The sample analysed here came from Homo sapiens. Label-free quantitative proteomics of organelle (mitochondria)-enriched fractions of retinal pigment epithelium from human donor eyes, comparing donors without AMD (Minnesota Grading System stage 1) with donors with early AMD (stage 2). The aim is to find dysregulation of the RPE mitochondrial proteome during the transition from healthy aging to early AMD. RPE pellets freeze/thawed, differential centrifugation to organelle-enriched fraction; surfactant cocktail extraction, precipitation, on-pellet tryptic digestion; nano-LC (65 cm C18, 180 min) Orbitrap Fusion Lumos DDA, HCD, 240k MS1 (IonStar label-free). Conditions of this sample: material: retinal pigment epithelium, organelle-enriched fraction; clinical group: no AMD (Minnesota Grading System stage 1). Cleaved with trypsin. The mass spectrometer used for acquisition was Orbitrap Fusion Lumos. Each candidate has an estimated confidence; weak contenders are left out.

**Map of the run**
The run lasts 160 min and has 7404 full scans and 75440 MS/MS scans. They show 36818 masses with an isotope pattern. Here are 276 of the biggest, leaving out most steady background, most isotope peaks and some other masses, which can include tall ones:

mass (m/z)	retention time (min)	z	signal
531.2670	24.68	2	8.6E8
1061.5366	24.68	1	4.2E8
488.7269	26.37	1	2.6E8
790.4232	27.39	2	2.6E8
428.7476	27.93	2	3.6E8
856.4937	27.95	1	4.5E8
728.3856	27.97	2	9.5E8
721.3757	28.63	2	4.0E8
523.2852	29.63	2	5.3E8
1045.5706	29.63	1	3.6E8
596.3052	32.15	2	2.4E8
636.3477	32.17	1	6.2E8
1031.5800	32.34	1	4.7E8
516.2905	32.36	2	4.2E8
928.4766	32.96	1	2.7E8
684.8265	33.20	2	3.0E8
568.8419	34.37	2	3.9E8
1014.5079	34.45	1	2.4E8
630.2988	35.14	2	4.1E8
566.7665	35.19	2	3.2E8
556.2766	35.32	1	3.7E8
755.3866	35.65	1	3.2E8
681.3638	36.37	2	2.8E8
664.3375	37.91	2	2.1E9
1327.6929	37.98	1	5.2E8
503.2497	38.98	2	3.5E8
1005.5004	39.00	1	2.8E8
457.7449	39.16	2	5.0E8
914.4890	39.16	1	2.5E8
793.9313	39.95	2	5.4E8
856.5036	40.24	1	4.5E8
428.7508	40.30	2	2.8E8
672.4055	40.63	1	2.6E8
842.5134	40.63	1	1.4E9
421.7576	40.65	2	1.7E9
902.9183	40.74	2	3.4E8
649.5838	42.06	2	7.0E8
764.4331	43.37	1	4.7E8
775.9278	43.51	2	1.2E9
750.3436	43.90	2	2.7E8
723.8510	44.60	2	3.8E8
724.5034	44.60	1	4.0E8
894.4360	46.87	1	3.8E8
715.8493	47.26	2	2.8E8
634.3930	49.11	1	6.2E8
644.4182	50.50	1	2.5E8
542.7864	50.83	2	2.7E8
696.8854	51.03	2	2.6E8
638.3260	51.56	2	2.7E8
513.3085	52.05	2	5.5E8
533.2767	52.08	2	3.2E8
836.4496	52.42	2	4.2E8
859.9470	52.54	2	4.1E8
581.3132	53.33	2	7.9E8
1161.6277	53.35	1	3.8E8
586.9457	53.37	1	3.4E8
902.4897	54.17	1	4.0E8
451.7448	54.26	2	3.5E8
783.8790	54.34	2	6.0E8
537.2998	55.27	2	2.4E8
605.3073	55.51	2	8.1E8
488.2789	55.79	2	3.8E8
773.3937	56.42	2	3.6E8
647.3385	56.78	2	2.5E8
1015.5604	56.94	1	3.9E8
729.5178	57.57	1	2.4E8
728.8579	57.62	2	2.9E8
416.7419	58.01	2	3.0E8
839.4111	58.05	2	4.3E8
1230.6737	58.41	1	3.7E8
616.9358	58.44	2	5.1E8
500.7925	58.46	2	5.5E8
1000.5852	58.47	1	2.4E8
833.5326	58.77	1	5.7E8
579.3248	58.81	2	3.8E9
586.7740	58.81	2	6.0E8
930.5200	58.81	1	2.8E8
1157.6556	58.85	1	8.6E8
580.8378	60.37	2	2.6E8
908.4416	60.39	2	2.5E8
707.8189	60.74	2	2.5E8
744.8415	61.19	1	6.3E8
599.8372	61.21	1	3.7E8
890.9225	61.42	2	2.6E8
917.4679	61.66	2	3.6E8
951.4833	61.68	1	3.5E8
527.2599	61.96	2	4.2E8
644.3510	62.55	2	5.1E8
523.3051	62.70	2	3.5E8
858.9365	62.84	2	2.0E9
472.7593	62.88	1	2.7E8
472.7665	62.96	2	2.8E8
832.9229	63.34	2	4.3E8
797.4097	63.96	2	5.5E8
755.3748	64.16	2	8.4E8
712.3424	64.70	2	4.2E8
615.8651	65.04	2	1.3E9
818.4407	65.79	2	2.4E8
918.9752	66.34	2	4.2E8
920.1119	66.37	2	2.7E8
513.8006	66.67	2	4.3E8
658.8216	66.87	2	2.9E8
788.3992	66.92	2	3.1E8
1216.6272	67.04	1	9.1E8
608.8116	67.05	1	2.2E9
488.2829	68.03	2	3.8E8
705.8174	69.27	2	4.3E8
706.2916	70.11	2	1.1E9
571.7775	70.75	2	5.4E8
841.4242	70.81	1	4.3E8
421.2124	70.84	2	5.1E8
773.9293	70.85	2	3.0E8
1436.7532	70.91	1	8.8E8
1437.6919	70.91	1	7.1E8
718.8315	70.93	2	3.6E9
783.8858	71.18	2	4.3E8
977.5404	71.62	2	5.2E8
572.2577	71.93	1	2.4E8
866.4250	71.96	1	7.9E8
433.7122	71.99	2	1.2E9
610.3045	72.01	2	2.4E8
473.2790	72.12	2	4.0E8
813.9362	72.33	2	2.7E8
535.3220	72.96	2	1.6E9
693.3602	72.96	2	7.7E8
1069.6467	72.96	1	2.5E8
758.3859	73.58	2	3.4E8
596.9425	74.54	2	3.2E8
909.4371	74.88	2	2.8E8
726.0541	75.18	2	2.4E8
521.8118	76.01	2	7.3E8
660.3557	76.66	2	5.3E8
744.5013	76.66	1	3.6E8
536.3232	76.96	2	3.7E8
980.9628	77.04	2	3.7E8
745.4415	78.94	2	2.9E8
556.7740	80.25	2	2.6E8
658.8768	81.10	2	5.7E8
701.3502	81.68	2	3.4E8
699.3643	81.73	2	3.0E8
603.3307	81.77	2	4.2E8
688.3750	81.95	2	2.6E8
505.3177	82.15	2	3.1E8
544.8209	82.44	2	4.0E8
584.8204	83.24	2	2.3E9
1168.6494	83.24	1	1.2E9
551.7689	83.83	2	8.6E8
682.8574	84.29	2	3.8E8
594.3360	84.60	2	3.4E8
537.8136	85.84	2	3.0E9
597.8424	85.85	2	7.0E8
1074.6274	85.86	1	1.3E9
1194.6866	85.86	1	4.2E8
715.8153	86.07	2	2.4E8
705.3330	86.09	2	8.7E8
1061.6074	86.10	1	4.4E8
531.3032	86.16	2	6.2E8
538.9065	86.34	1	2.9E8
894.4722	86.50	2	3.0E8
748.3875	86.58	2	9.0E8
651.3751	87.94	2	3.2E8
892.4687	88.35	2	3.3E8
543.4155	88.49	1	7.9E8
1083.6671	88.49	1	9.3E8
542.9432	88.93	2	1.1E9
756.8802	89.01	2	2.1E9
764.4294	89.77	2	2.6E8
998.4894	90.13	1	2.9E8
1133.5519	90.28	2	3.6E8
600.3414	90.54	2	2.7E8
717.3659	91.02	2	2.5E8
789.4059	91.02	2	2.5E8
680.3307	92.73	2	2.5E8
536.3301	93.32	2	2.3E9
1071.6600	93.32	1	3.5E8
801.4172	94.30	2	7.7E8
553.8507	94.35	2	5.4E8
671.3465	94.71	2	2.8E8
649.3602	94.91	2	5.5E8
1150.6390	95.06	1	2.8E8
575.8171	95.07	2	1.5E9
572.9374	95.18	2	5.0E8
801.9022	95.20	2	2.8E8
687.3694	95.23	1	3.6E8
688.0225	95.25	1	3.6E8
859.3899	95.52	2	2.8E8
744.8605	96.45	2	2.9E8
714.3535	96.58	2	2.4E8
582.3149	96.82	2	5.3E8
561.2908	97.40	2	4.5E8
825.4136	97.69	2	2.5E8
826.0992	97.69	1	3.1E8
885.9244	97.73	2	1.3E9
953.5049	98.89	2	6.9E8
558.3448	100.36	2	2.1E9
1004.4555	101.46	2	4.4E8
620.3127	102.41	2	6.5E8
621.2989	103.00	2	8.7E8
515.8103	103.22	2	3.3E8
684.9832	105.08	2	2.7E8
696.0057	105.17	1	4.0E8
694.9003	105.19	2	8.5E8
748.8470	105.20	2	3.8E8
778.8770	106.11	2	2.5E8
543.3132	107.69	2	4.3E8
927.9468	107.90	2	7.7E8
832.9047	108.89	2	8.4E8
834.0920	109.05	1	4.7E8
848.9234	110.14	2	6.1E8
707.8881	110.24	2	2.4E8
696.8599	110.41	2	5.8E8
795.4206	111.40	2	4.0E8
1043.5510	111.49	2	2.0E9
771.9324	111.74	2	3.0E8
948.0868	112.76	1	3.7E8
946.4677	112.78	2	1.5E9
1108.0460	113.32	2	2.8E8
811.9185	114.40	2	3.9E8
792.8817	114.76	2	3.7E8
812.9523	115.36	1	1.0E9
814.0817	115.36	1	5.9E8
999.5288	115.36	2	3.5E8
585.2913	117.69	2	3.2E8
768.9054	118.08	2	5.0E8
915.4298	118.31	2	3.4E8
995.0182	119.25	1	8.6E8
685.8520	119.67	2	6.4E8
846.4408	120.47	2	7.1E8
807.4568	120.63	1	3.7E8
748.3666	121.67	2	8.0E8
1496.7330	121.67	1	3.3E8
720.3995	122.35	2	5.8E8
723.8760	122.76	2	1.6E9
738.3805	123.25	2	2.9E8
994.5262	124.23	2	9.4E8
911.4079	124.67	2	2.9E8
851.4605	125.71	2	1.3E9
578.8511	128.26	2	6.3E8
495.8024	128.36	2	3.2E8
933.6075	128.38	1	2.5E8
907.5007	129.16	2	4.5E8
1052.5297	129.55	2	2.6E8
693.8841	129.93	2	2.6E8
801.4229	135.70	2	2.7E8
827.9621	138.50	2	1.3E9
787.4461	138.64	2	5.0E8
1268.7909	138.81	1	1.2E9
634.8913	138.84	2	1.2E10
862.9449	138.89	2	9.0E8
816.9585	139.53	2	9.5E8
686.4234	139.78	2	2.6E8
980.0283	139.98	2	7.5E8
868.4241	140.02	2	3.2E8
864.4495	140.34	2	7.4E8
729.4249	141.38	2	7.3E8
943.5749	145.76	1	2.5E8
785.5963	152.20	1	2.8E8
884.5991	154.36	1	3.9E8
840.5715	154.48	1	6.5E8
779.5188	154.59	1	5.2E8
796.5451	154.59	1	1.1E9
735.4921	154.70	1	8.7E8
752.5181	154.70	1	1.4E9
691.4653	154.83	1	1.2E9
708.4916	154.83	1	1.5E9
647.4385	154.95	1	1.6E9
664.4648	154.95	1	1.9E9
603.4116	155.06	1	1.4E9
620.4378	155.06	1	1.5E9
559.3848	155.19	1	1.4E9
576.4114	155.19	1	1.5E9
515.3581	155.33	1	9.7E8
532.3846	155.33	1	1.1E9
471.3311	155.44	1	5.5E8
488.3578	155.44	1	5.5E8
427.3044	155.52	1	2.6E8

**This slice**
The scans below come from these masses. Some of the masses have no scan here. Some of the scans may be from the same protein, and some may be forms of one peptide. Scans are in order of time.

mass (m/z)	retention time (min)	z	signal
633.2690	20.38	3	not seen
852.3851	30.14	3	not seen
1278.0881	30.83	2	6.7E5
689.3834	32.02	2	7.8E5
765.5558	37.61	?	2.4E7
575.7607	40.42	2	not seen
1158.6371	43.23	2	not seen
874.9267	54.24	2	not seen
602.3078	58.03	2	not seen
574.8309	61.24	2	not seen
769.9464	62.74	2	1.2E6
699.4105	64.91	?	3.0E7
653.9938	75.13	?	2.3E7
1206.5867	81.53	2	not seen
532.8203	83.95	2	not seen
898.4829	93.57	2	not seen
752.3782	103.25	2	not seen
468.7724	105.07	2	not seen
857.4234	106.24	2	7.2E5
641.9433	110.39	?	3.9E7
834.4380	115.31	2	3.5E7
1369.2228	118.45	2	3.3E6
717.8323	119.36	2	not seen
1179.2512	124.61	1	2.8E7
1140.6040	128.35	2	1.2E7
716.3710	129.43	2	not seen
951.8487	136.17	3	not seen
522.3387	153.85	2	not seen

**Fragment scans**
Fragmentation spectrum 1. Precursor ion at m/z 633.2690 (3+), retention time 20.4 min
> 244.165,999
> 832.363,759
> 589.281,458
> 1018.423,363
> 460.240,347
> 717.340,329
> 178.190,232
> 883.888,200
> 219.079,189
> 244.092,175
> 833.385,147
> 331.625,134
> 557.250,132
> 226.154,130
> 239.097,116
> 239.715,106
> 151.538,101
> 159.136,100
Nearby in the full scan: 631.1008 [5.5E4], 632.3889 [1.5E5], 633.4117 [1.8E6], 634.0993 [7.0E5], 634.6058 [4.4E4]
Interpretation: MSEKETSSGEDQESEPK - firm
Peak assignments:
b2	219.079
y2-H2O	226.154
int DQ	244.092
y2	244.165
y4	460.240
y5	589.281
y6	717.340
y7	832.363
y16^2	883.888
y9	1018.423

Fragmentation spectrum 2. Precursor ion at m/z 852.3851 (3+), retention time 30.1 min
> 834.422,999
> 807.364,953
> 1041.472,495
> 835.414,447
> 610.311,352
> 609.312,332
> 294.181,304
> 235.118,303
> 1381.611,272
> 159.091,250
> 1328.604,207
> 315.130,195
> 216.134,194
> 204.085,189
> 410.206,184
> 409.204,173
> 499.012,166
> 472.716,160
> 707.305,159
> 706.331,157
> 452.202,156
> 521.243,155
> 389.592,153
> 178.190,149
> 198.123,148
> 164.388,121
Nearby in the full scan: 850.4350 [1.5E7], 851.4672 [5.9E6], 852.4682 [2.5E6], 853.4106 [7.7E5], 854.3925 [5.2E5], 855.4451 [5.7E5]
Interpretation: SKSEQQVEEEPGWPHPQSC[Carbamidomethyl]STK - good
Peak assignments:
Imm-W	159.091
b2-H2O	198.123
b2	216.134
y8^2	472.716
y9^2	521.243
y7	807.364
y9	1041.472
b12	1328.604
y12	1381.611

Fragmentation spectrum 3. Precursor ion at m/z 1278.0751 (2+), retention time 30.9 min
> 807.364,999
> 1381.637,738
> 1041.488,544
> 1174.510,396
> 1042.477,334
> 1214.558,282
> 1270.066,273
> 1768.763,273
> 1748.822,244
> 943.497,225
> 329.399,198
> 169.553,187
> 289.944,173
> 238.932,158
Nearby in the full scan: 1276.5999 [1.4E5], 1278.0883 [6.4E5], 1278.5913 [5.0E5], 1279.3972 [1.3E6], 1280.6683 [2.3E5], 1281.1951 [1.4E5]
The same neutral mass as scan 2, in a different charge state. Recurring here: scan 2's y7, y9 and y12.
Interpretation: SKSEQQVEEEPGWPHPQSC[Carbamidomethyl]STK - tentative
Peak assignments:
y7	807.364
y9	1041.488
b10	1174.510
y12	1381.637
b15	1748.822
y15	1768.763

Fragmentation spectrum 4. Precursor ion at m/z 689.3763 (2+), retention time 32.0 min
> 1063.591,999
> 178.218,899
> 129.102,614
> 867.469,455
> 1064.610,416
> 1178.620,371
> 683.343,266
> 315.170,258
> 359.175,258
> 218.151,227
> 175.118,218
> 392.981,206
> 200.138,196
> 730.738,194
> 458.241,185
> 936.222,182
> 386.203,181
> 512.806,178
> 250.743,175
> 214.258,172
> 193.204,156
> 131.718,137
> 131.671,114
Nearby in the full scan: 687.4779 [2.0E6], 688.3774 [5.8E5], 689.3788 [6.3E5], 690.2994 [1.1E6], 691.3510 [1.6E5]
Interpretation: AKDPVALHELER - good
Peak assignments:
y1	175.118
b2	200.138
b3	315.170
y5	683.343
y7	867.469
y9	1063.591
y10	1178.620

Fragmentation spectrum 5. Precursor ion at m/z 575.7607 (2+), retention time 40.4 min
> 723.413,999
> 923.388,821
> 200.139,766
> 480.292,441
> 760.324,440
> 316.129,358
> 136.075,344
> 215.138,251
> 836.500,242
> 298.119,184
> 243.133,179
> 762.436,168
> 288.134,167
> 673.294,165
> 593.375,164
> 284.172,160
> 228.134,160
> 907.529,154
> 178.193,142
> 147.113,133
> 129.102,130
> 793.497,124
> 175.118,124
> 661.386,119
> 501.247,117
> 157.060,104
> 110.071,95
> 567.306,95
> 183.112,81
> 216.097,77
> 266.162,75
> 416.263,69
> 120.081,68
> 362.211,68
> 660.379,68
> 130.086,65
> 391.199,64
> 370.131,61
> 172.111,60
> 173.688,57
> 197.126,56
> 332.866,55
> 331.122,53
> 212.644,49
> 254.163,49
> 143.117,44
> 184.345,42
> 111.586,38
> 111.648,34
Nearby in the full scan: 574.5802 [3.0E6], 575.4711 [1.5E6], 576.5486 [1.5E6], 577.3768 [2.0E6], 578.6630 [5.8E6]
Interpretation: NLYSGDYYR - firm
Peak assignments:
Imm-Y	136.075
y1	175.118
a2	200.139
b2	228.134
b3	391.199
y3	501.247
y5	673.294
y6	760.324
y7	923.388

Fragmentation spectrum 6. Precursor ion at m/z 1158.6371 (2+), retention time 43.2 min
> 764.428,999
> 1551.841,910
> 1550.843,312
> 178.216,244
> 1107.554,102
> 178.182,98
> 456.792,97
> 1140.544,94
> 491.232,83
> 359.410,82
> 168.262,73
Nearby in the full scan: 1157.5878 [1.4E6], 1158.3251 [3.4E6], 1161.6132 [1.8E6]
Interpretation: unidentified

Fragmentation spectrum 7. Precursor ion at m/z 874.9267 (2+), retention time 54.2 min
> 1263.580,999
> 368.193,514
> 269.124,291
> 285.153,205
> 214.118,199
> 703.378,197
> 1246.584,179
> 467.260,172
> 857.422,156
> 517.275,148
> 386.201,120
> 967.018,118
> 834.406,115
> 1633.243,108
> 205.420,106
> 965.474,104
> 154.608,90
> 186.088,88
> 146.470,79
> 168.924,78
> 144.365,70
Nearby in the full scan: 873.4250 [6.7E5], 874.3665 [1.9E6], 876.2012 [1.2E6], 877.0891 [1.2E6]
Interpretation: unassigned

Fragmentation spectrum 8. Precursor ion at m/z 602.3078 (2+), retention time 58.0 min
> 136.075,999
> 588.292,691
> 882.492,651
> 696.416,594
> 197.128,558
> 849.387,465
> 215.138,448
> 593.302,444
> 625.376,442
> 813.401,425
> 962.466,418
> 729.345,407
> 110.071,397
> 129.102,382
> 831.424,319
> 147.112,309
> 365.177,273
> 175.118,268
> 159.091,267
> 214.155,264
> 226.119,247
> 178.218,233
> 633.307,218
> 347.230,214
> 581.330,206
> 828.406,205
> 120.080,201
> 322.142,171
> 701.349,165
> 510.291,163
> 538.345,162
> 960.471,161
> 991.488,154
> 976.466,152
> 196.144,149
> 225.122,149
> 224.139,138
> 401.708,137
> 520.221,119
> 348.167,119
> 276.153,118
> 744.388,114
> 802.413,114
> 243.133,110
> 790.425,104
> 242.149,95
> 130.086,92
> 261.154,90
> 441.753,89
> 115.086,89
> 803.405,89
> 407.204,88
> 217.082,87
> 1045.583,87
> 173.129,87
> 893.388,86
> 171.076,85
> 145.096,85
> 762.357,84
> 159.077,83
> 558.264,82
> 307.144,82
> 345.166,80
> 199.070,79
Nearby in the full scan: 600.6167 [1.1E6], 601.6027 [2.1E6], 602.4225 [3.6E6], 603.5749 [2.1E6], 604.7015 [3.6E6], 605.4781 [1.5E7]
Interpretation: QLLSELDEEK - firm
Peak assignments:
y1-H2O	129.102
y1-NH3	130.086
y1	147.112
a2	214.155
b2-H2O	224.139
b2-NH3	225.122
b2	242.149
y2	276.153
y4	520.221
precursor-H2O^2	593.302
y5	633.307
y6	762.357
y7	849.387
y8	962.466

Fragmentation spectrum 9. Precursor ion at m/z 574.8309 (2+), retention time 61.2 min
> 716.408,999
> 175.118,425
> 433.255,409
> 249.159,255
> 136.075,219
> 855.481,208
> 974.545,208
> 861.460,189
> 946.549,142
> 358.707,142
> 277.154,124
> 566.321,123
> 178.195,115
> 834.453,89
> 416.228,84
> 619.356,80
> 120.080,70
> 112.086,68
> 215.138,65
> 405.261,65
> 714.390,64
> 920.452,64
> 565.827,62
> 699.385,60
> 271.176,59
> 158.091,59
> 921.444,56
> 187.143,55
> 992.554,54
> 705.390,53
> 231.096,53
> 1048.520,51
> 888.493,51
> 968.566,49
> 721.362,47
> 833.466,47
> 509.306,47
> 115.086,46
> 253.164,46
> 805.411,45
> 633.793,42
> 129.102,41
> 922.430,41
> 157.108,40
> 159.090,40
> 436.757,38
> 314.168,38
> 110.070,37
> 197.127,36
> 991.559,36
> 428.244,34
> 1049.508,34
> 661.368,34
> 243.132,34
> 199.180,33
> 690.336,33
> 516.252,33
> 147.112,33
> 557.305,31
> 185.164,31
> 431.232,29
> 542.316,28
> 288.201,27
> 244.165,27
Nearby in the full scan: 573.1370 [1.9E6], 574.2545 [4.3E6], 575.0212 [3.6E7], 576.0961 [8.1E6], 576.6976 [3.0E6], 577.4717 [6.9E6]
Interpretation: YLRPPSFLR - firm
Peak assignments:
Imm-R-NH3	112.086
Imm-F	120.080
Imm-Y	136.075
y1-H2O	157.108
y1-NH3	158.091
y1	175.118
a2	249.159
y2-NH3	271.176
b2	277.154
y2	288.201
y6^2	358.707
a3	405.261
b3-NH3	416.228
y7-NH3^2	428.244
b7^2	431.232
b3	433.255
y7^2	436.757
precursor-H2O^2	565.827
precursor-NH3^2	566.321
y5	619.356
y6-NH3	699.385
b6	714.390
y6	716.408
a7	833.466
y7-NH3	855.481
b7	861.460
a8	946.549
y8-NH3	968.566
b8	974.545

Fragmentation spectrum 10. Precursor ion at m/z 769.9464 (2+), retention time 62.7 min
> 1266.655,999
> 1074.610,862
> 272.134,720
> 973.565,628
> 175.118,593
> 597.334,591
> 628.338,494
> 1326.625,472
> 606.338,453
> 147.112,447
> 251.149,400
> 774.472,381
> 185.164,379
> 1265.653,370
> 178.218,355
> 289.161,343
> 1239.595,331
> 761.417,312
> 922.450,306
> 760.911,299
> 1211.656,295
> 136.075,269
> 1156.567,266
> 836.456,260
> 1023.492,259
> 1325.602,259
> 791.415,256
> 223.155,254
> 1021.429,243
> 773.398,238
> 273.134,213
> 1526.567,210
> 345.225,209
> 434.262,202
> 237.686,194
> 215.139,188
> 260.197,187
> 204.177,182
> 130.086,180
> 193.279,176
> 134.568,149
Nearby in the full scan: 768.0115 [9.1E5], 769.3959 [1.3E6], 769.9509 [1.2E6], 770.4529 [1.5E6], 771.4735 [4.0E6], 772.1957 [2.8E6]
Interpretation: LTLHTAQALGVSSLK - firm
Peak assignments:
y1-NH3	130.086
y1	147.112
b2	215.139
y2	260.197
y4	434.262
y12-H2O^2	597.334
y12^2	606.338
y8	774.472
b8	836.456
y10	973.565
y11	1074.610
y12	1211.656

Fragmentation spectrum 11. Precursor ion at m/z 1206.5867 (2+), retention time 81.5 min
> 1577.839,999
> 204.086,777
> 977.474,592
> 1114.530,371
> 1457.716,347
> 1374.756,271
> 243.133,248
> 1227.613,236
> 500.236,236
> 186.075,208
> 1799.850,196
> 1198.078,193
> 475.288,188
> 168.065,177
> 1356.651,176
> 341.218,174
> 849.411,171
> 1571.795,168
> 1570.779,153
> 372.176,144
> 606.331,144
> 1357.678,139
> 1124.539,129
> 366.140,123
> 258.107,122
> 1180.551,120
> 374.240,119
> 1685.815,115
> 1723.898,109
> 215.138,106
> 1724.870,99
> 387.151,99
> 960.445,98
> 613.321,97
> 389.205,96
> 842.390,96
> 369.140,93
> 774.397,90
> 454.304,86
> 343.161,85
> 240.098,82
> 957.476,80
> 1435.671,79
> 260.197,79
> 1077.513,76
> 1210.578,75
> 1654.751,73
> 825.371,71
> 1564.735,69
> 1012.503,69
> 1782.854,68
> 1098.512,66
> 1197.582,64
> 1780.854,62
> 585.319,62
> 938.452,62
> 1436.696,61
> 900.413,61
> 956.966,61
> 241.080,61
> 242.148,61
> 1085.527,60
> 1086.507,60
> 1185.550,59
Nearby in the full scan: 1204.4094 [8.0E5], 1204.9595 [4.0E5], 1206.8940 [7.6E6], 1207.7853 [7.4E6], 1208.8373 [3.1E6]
Interpretation: LEEQLNDLTELHQNEMTNLK - firm
Peak assignments:
a2	215.138
int EQ-H2O	240.098
int QL	242.148
b2	243.133
int EQ	258.107
y2	260.197
int LND	343.161
int EEQ-H2O	369.140
b3	372.176
y3	374.240
int EEQ	387.151
y4	475.288
b4	500.236
y5	606.331
b5	613.321
b7-NH3	825.371
b7	842.390
y7	849.411
b8-NH3	938.452
y16^2	956.966
y16^2 isotope	957.476
y8-NH3	960.445
y8	977.474
y17-NH3^2	1012.503
y18^2	1085.527
y9	1114.530
b19-H2O^2	1124.539
b10	1185.550
precursor-H2O^2	1197.582
precursor-NH3^2	1198.078
y10-NH3	1210.578
y10	1227.613
y11	1356.651
y12	1457.716
y13	1570.779
y13 isotope	1571.795
y14	1685.815
y15-NH3	1782.854
y15	1799.850

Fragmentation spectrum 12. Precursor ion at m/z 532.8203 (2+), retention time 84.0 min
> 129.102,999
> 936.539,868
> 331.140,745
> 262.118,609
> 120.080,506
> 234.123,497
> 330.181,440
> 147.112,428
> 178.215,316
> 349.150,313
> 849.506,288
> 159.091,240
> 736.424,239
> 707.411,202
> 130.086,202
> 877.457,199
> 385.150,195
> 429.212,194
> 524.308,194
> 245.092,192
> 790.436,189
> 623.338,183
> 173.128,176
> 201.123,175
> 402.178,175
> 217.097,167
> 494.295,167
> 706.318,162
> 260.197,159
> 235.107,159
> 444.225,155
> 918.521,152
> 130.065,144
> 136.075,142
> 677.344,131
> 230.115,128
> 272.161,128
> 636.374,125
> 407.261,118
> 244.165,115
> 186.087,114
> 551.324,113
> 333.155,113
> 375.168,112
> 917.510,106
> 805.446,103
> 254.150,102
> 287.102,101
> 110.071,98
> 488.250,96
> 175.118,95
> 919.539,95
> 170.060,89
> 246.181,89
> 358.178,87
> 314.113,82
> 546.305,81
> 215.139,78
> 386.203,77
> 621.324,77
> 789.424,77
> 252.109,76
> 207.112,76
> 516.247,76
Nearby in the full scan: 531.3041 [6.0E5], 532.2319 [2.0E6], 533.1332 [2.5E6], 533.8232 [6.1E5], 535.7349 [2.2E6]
Interpretation: KSLLESFLK - firm
Peak assignments:
Imm-F	120.080
y1-H2O	129.102
y1-NH3	130.086
y1	147.112
y2	260.197
y3	407.261
y4	494.295
precursor-NH3^2	524.308
y5	623.338
y6	736.424
b7	805.446
y7	849.506
b8	918.521
y8	936.539

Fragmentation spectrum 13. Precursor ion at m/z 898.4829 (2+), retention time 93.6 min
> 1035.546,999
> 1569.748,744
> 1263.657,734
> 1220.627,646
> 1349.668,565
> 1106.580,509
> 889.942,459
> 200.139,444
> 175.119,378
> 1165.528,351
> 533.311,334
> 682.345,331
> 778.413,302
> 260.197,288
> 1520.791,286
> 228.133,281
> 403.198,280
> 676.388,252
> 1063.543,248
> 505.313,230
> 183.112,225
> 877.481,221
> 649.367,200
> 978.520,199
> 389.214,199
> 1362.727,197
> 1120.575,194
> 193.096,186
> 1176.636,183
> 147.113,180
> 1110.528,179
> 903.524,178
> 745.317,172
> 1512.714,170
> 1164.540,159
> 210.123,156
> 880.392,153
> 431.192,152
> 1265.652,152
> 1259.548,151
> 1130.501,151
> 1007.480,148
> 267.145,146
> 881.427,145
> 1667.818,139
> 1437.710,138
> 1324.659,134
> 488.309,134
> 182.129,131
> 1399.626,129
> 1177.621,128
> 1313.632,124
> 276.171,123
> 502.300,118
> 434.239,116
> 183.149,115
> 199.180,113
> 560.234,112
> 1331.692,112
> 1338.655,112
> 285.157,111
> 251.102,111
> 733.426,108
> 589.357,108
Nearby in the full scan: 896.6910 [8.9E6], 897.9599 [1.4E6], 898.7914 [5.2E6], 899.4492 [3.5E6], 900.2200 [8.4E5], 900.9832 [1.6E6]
Interpretation: KFSAVSLC[Carbamidomethyl]NISTEVLK - firm
Peak assignments:
y1	147.113
y2	260.197
b2	276.171
b4	434.239
y4	488.309
a5	505.313
b5	533.311
y5	589.357
y6	676.388
b7	733.426
y8	903.524
b9	1007.480
y9	1063.543
b10	1120.575
y10	1176.636
y11	1263.657
y12	1362.727
b13	1437.710
y14	1520.791

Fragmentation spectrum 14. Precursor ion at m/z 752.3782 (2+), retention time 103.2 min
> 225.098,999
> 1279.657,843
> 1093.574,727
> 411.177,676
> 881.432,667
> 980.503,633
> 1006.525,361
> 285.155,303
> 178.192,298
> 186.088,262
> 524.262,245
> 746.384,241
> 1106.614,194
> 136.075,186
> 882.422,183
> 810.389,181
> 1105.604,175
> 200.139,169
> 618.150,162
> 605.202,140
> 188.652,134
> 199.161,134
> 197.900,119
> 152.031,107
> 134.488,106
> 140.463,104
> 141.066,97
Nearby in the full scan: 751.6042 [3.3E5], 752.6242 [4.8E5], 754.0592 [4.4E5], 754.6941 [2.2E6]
Interpretation: SHWLVAALC[Carbamidomethyl]SFGR - good
Peak assignments:
b2	225.098
b3	411.177
b4	524.262
y7	810.389
y8	881.432
y9	980.503
y10	1093.574
y11	1279.657

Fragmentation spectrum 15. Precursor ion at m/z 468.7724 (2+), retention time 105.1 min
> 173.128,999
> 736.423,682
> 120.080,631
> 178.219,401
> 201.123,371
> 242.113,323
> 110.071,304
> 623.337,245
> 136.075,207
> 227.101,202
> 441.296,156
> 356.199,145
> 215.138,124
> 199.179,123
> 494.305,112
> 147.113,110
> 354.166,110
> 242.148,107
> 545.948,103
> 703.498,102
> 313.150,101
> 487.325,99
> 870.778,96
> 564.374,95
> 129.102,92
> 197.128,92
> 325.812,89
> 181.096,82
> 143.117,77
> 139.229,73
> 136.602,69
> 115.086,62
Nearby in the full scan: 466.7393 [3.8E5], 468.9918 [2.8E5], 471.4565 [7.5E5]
Against scan 12, this peptide measures about 128.10 Da lighter. The peaks in common include that scan's y1, y4, y5 and y6.
Interpretation: SLLESFLK - firm
Peak assignments:
Imm-F	120.080
y1-H2O	129.102
y1	147.113
a2	173.128
b2	201.123
y4	494.305
y5	623.337
y6	736.423

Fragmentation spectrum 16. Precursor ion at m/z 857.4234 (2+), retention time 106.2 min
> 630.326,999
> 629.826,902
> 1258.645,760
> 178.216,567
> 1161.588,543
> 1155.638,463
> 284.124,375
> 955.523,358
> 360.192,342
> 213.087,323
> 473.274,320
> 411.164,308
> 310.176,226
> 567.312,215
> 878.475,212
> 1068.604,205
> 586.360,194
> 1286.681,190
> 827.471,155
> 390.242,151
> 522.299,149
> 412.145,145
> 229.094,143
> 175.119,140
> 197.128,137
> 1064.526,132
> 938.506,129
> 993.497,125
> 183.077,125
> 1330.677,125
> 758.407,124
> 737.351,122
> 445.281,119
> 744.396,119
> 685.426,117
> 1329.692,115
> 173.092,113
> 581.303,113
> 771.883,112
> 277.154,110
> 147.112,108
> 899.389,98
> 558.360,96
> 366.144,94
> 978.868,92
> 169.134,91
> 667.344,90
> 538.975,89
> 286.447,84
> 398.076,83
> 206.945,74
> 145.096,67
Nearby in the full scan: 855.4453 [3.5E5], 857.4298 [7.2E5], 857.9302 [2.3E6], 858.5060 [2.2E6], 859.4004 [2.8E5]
Interpretation: ATPDAPPADLQDFLSR - firm
Peak assignments:
a2	145.096
b2	173.092
y1	175.119
int PDA	284.124
y4	522.299
y10^2	581.303
y11^2	629.826
y11^2 isotope	630.326
y7	878.475
y8	993.497
y9	1064.526
y10	1161.588
y11	1258.645
y12	1329.692
Looks chimeric with: EAGGNMSIQFLGTVYK, 2+, precursor 857.93. Ions: y1 147.112, y2 310.176, y5 567.312, y7 827.471, y8 955.523, y9 1068.604, y10 1155.638, y11 1286.681

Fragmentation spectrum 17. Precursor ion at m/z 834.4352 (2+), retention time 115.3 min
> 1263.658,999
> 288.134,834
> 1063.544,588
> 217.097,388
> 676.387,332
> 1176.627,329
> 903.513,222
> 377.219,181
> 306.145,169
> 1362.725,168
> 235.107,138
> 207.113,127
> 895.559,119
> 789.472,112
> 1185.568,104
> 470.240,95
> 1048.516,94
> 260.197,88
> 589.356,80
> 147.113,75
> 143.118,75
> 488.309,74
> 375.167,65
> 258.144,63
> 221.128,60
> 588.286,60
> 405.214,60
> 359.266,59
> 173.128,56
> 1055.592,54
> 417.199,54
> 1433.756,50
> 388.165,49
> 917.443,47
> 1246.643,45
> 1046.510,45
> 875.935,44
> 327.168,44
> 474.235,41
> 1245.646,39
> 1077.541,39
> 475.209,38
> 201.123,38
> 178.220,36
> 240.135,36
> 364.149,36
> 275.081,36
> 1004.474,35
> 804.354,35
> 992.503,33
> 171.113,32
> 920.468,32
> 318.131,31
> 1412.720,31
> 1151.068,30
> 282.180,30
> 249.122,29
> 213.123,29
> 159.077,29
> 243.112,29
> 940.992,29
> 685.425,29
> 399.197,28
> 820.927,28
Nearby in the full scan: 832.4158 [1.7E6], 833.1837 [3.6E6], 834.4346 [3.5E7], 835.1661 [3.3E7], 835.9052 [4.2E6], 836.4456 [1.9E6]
Compared with scan 13, the neutral mass is about 128.10 Da lighter. Recurring here: that scan's y4, y5, y6, y8, y9, y10, y11 and y12. Shifted by that mass: that scan's b4 to 306.145 (b3 here), b5 to 405.214 (b4 here).
Interpretation: FSAVSLC[Carbamidomethyl]NISTEVLK - firm
Peak assignments:
int AV-CO	143.118
y1	147.113
int SA	159.077
int AV	171.113
int SL-CO	173.128
int SL	201.123
a2	207.113
b2-H2O	217.097
b2	235.107
int SAV-H2O	240.135
int SAV	258.144
y2	260.197
int C[Carbamidomethyl]N	275.081
b3-H2O	288.134
b3	306.145
int STE	318.131
y3	359.266
a4	377.219
int LC[Carbamidomethyl]N	388.165
b4	405.214
int STEV	417.199
b5-H2O	474.235
y4	488.309
y5	589.356
y6	676.387
y7	789.472
y8	903.513
y9-NH3	1046.510
y9	1063.544
y10	1176.627
y11-H2O	1245.646
y11-NH3	1246.643
y11	1263.658
y12	1362.725
y13	1433.756

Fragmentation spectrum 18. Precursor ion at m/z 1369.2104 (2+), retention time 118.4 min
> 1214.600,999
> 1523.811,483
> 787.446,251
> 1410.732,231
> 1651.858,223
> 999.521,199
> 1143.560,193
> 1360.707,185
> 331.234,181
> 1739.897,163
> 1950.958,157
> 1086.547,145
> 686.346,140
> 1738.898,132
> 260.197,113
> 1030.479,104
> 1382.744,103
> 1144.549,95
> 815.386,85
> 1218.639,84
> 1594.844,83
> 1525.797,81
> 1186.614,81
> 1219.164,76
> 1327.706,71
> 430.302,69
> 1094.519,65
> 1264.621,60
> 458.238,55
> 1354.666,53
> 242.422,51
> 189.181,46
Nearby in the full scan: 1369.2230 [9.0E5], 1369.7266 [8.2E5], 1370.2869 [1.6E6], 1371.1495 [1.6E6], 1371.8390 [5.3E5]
Interpretation: SVDRLDETNLAPVLQSPDGNWVALK - firm
Peak assignments:
y2	260.197
y3	331.234
y4	430.302
b4	458.238
b6	686.346
y7	787.446
b7	815.386
y9	999.521
b9	1030.479
y10	1086.547
b10	1143.560
b11	1214.600
y22^2	1218.639
y12	1327.706
precursor-NH3^2	1360.707
b13	1410.732
b14	1523.811
y15	1594.844
b15	1651.858
b16	1738.898
b16 isotope	1739.897
b18	1950.958

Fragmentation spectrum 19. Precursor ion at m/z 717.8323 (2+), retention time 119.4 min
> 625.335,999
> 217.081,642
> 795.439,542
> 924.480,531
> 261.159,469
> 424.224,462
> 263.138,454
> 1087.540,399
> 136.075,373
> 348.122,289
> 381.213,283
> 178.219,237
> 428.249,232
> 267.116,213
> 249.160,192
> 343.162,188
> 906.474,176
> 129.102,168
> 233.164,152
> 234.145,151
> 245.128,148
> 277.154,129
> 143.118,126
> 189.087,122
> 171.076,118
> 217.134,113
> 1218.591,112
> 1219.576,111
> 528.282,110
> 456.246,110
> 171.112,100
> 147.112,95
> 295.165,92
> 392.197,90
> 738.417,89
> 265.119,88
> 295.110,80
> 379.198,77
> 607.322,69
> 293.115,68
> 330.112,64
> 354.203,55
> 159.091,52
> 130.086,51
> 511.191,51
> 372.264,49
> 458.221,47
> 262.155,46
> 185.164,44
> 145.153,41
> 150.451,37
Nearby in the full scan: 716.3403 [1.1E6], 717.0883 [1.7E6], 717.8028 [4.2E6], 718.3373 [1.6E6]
Interpretation: TDMYEGLPFFSK - firm
Peak assignments:
y1-H2O	129.102
y1-NH3	130.086
Imm-Y	136.075
int GL-CO	143.118
y1	147.112
int GL	171.112
a2	189.087
b2	217.081
int PF-CO	217.134
y2	234.145
int PF	245.128
int YE-CO	265.119
int MY-CO	267.116
int YE	293.115
int MY	295.110
b3-H2O	330.112
b3	348.122
y3	381.213
int PFF	392.197
y4	528.282
y5-H2O	607.322
y5	625.335
y6	738.417
y7	795.439
y8-H2O	906.474
y8	924.480
y9	1087.540
y10	1218.591

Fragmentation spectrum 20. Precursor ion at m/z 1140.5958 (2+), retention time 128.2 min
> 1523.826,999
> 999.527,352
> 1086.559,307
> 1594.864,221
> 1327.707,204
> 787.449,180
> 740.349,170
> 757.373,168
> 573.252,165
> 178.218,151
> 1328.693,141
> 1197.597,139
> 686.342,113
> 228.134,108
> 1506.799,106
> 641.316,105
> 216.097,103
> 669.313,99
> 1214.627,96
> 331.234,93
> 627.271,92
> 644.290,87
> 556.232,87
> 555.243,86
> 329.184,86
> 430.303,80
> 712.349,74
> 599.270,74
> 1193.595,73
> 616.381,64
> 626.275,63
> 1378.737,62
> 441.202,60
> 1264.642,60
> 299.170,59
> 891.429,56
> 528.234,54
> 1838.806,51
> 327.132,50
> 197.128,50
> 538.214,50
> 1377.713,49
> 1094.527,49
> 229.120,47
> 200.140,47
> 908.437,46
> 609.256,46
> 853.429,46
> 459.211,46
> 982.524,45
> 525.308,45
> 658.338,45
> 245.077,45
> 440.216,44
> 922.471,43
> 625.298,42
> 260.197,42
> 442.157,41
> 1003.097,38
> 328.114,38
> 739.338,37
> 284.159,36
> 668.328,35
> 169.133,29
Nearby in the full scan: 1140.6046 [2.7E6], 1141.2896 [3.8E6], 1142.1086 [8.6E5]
Compared with scan 18, this peptide measures about 457.23 Da lighter. Shared peaks include scan 18's y2, y3, y4, y7, y9, y10, y12 and y15. Shifted by that mass: scan 18's b6 to 229.120 (b2 here), b9 to 573.252 (b5 here), b10 to 686.342 (b6 here), b11 to 757.373 (b7 here).
Interpretation: LDETNLAPVLQSPDGNWVALK - firm
Peak assignments:
int PV-CO	169.133
int PV	197.128
int NL-CO	200.140
int TN	216.097
int NL	228.134
b2	229.120
int DE	245.077
y2	260.197
int NLA	299.170
int TNL	329.184
y3	331.234
y4	430.303
b4-H2O	441.202
b4	459.211
int PVLQS	525.308
b5-H2O	555.243
b5-NH3	556.232
b5	573.252
y5	616.381
a6	658.338
b6-H2O	668.328
b6-NH3	669.313
b6	686.342
b7-NH3	740.349
b7	757.373
y7	787.449
y9	999.527
y10	1086.559
y11-NH3	1197.597
y11	1214.627
b12-NH3	1264.642
y12	1327.707
b13	1378.737
y14-NH3	1506.799
y14	1523.826
y15	1594.864

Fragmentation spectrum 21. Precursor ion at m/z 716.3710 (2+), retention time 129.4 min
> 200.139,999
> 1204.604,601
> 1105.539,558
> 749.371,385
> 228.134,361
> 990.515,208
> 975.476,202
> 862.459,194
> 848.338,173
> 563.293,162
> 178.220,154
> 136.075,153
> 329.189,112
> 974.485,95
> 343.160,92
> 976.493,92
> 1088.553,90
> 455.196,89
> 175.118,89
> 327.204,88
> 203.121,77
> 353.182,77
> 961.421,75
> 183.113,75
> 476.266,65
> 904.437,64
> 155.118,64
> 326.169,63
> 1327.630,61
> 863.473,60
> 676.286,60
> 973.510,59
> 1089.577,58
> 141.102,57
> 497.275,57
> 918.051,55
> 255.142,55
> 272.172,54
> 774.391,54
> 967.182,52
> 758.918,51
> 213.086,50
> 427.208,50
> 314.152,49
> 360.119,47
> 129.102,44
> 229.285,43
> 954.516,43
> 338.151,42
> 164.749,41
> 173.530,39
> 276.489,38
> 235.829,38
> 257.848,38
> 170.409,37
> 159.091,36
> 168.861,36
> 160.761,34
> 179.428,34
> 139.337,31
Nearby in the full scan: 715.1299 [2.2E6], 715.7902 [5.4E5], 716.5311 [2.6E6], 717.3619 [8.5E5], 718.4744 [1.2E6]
Interpretation: NIVDQIWSFGPR - firm
Peak assignments:
Imm-W	159.091
y1	175.118
a2	200.139
b2	228.134
y2-NH3	255.142
y2	272.172
b3	327.204
y3	329.189
int VDQ	343.160
y4	476.266
y5	563.293
y6	749.371
y7	862.459
y8	990.515
y9	1105.539
y10	1204.604

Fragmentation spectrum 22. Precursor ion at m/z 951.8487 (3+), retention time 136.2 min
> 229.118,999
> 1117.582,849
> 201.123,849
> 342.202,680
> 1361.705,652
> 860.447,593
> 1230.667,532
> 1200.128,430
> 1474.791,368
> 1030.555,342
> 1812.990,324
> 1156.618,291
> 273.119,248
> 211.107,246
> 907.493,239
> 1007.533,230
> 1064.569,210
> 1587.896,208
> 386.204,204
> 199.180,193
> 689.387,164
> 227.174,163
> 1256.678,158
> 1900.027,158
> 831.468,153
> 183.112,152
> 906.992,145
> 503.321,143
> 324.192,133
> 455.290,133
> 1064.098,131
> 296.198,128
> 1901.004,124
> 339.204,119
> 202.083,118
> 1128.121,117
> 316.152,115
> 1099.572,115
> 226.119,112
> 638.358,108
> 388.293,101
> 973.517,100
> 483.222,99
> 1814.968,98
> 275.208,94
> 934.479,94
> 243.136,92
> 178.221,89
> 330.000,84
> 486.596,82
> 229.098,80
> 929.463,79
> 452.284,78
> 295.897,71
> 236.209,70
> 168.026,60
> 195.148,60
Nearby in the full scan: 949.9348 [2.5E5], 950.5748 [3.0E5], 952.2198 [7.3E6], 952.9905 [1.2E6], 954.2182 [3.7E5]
Interpretation: EVILSGGAINSPQLLMLSGIGNADDLKK - firm
Peak assignments:
int IL-CO	199.180
a2	201.123
int NS	202.083
b2-H2O	211.107
int PQ	226.119
int IL	227.174
b2	229.118
int SGGA	273.119
y2	275.208
b3-H2O	324.192
int PQL	339.204
b3	342.202
int AINS	386.204
y3	388.293
int PQLL	452.284
b4	455.290
y4	503.321
b7-H2O	638.358
y6	689.387
y8	860.447
y17^2	906.992
y17^2 isotope	907.493
y9	973.517
y19^2	1007.533
y10	1030.555
y11-H2O	1099.572
y11	1117.582
y22^2	1128.121
y23^2	1156.618
y24^2	1200.128
y12	1230.667
y25^2	1256.678
y13	1361.705
y14	1474.791
y15	1587.896
y17	1812.990
y18	1900.027

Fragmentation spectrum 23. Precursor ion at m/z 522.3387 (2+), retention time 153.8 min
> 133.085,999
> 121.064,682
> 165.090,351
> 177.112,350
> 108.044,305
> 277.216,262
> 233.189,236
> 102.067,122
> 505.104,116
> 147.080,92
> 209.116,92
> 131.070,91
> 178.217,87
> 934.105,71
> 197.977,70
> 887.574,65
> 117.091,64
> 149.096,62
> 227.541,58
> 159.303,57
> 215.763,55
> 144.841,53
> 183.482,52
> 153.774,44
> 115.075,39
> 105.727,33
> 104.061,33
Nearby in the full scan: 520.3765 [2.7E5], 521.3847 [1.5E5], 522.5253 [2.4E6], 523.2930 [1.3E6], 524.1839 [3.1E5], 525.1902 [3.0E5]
Interpretation: RIIPYLLR - tentative
Peak assignments:
y7	887.574

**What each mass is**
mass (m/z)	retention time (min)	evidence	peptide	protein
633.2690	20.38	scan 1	MSEKETSSGEDQESEPK	MYRIP
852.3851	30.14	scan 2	SKSEQQVEEEPGWPHPQSC[Carbamidomethyl]STK	MYRIP
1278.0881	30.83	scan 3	SKSEQQVEEEPGWPHPQSC[Carbamidomethyl]STK (uncertain)	MYRIP, if the peptide is right
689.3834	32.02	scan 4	AKDPVALHELER	CAMSAP1
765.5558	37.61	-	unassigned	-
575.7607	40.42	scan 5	NLYSGDYYR	DDR2
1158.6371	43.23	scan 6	unassigned	-
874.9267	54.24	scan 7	unassigned	-
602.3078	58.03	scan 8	QLLSELDEEK	SH3KBP1
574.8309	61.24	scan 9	YLRPPSFLR	CRYAB
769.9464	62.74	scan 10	LTLHTAQALGVSSLK	MAN2A2
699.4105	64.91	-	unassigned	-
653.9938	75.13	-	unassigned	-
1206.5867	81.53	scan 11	LEEQLNDLTELHQNEMTNLK	TMCC2
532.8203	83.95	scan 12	KSLLESFLK	SNX19
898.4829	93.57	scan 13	KFSAVSLC[Carbamidomethyl]NISTEVLK	MYRIP
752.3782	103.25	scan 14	SHWLVAALC[Carbamidomethyl]SFGR	BOK
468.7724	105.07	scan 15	SLLESFLK	SNX19
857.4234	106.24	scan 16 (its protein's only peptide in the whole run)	ATPDAPPADLQDFLSR	DNAJC14 (rests on one peptide)
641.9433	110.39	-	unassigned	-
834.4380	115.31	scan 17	FSAVSLC[Carbamidomethyl]NISTEVLK	MYRIP
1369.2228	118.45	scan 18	SVDRLDETNLAPVLQSPDGNWVALK	MYRIP
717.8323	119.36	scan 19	TDMYEGLPFFSK	PNPLA8
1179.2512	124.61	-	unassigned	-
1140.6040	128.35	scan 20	LDETNLAPVLQSPDGNWVALK	MYRIP
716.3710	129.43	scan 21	NIVDQIWSFGPR	EFL1
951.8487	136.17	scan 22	EVILSGGAINSPQLLMLSGIGNADDLKK	CHDH
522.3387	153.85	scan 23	RIIPYLLR (uncertain)	PNPLA8, if the peptide is right

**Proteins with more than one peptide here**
- Scans 1, 2, 13, 17, 18 and 20: 6 peptides of Rab effector MyRIP (MYRIP, Q8NFW9). These scans cover residues 250-271, 335-359, 594-610 and 636-651 of its 859 residues. Scan 3 may belong here too.
- Scans 12 and 15: 2 peptides of Sorting nexin-19 (SNX19, Q92543). These scans cover residues 630-638 of its 992 residues.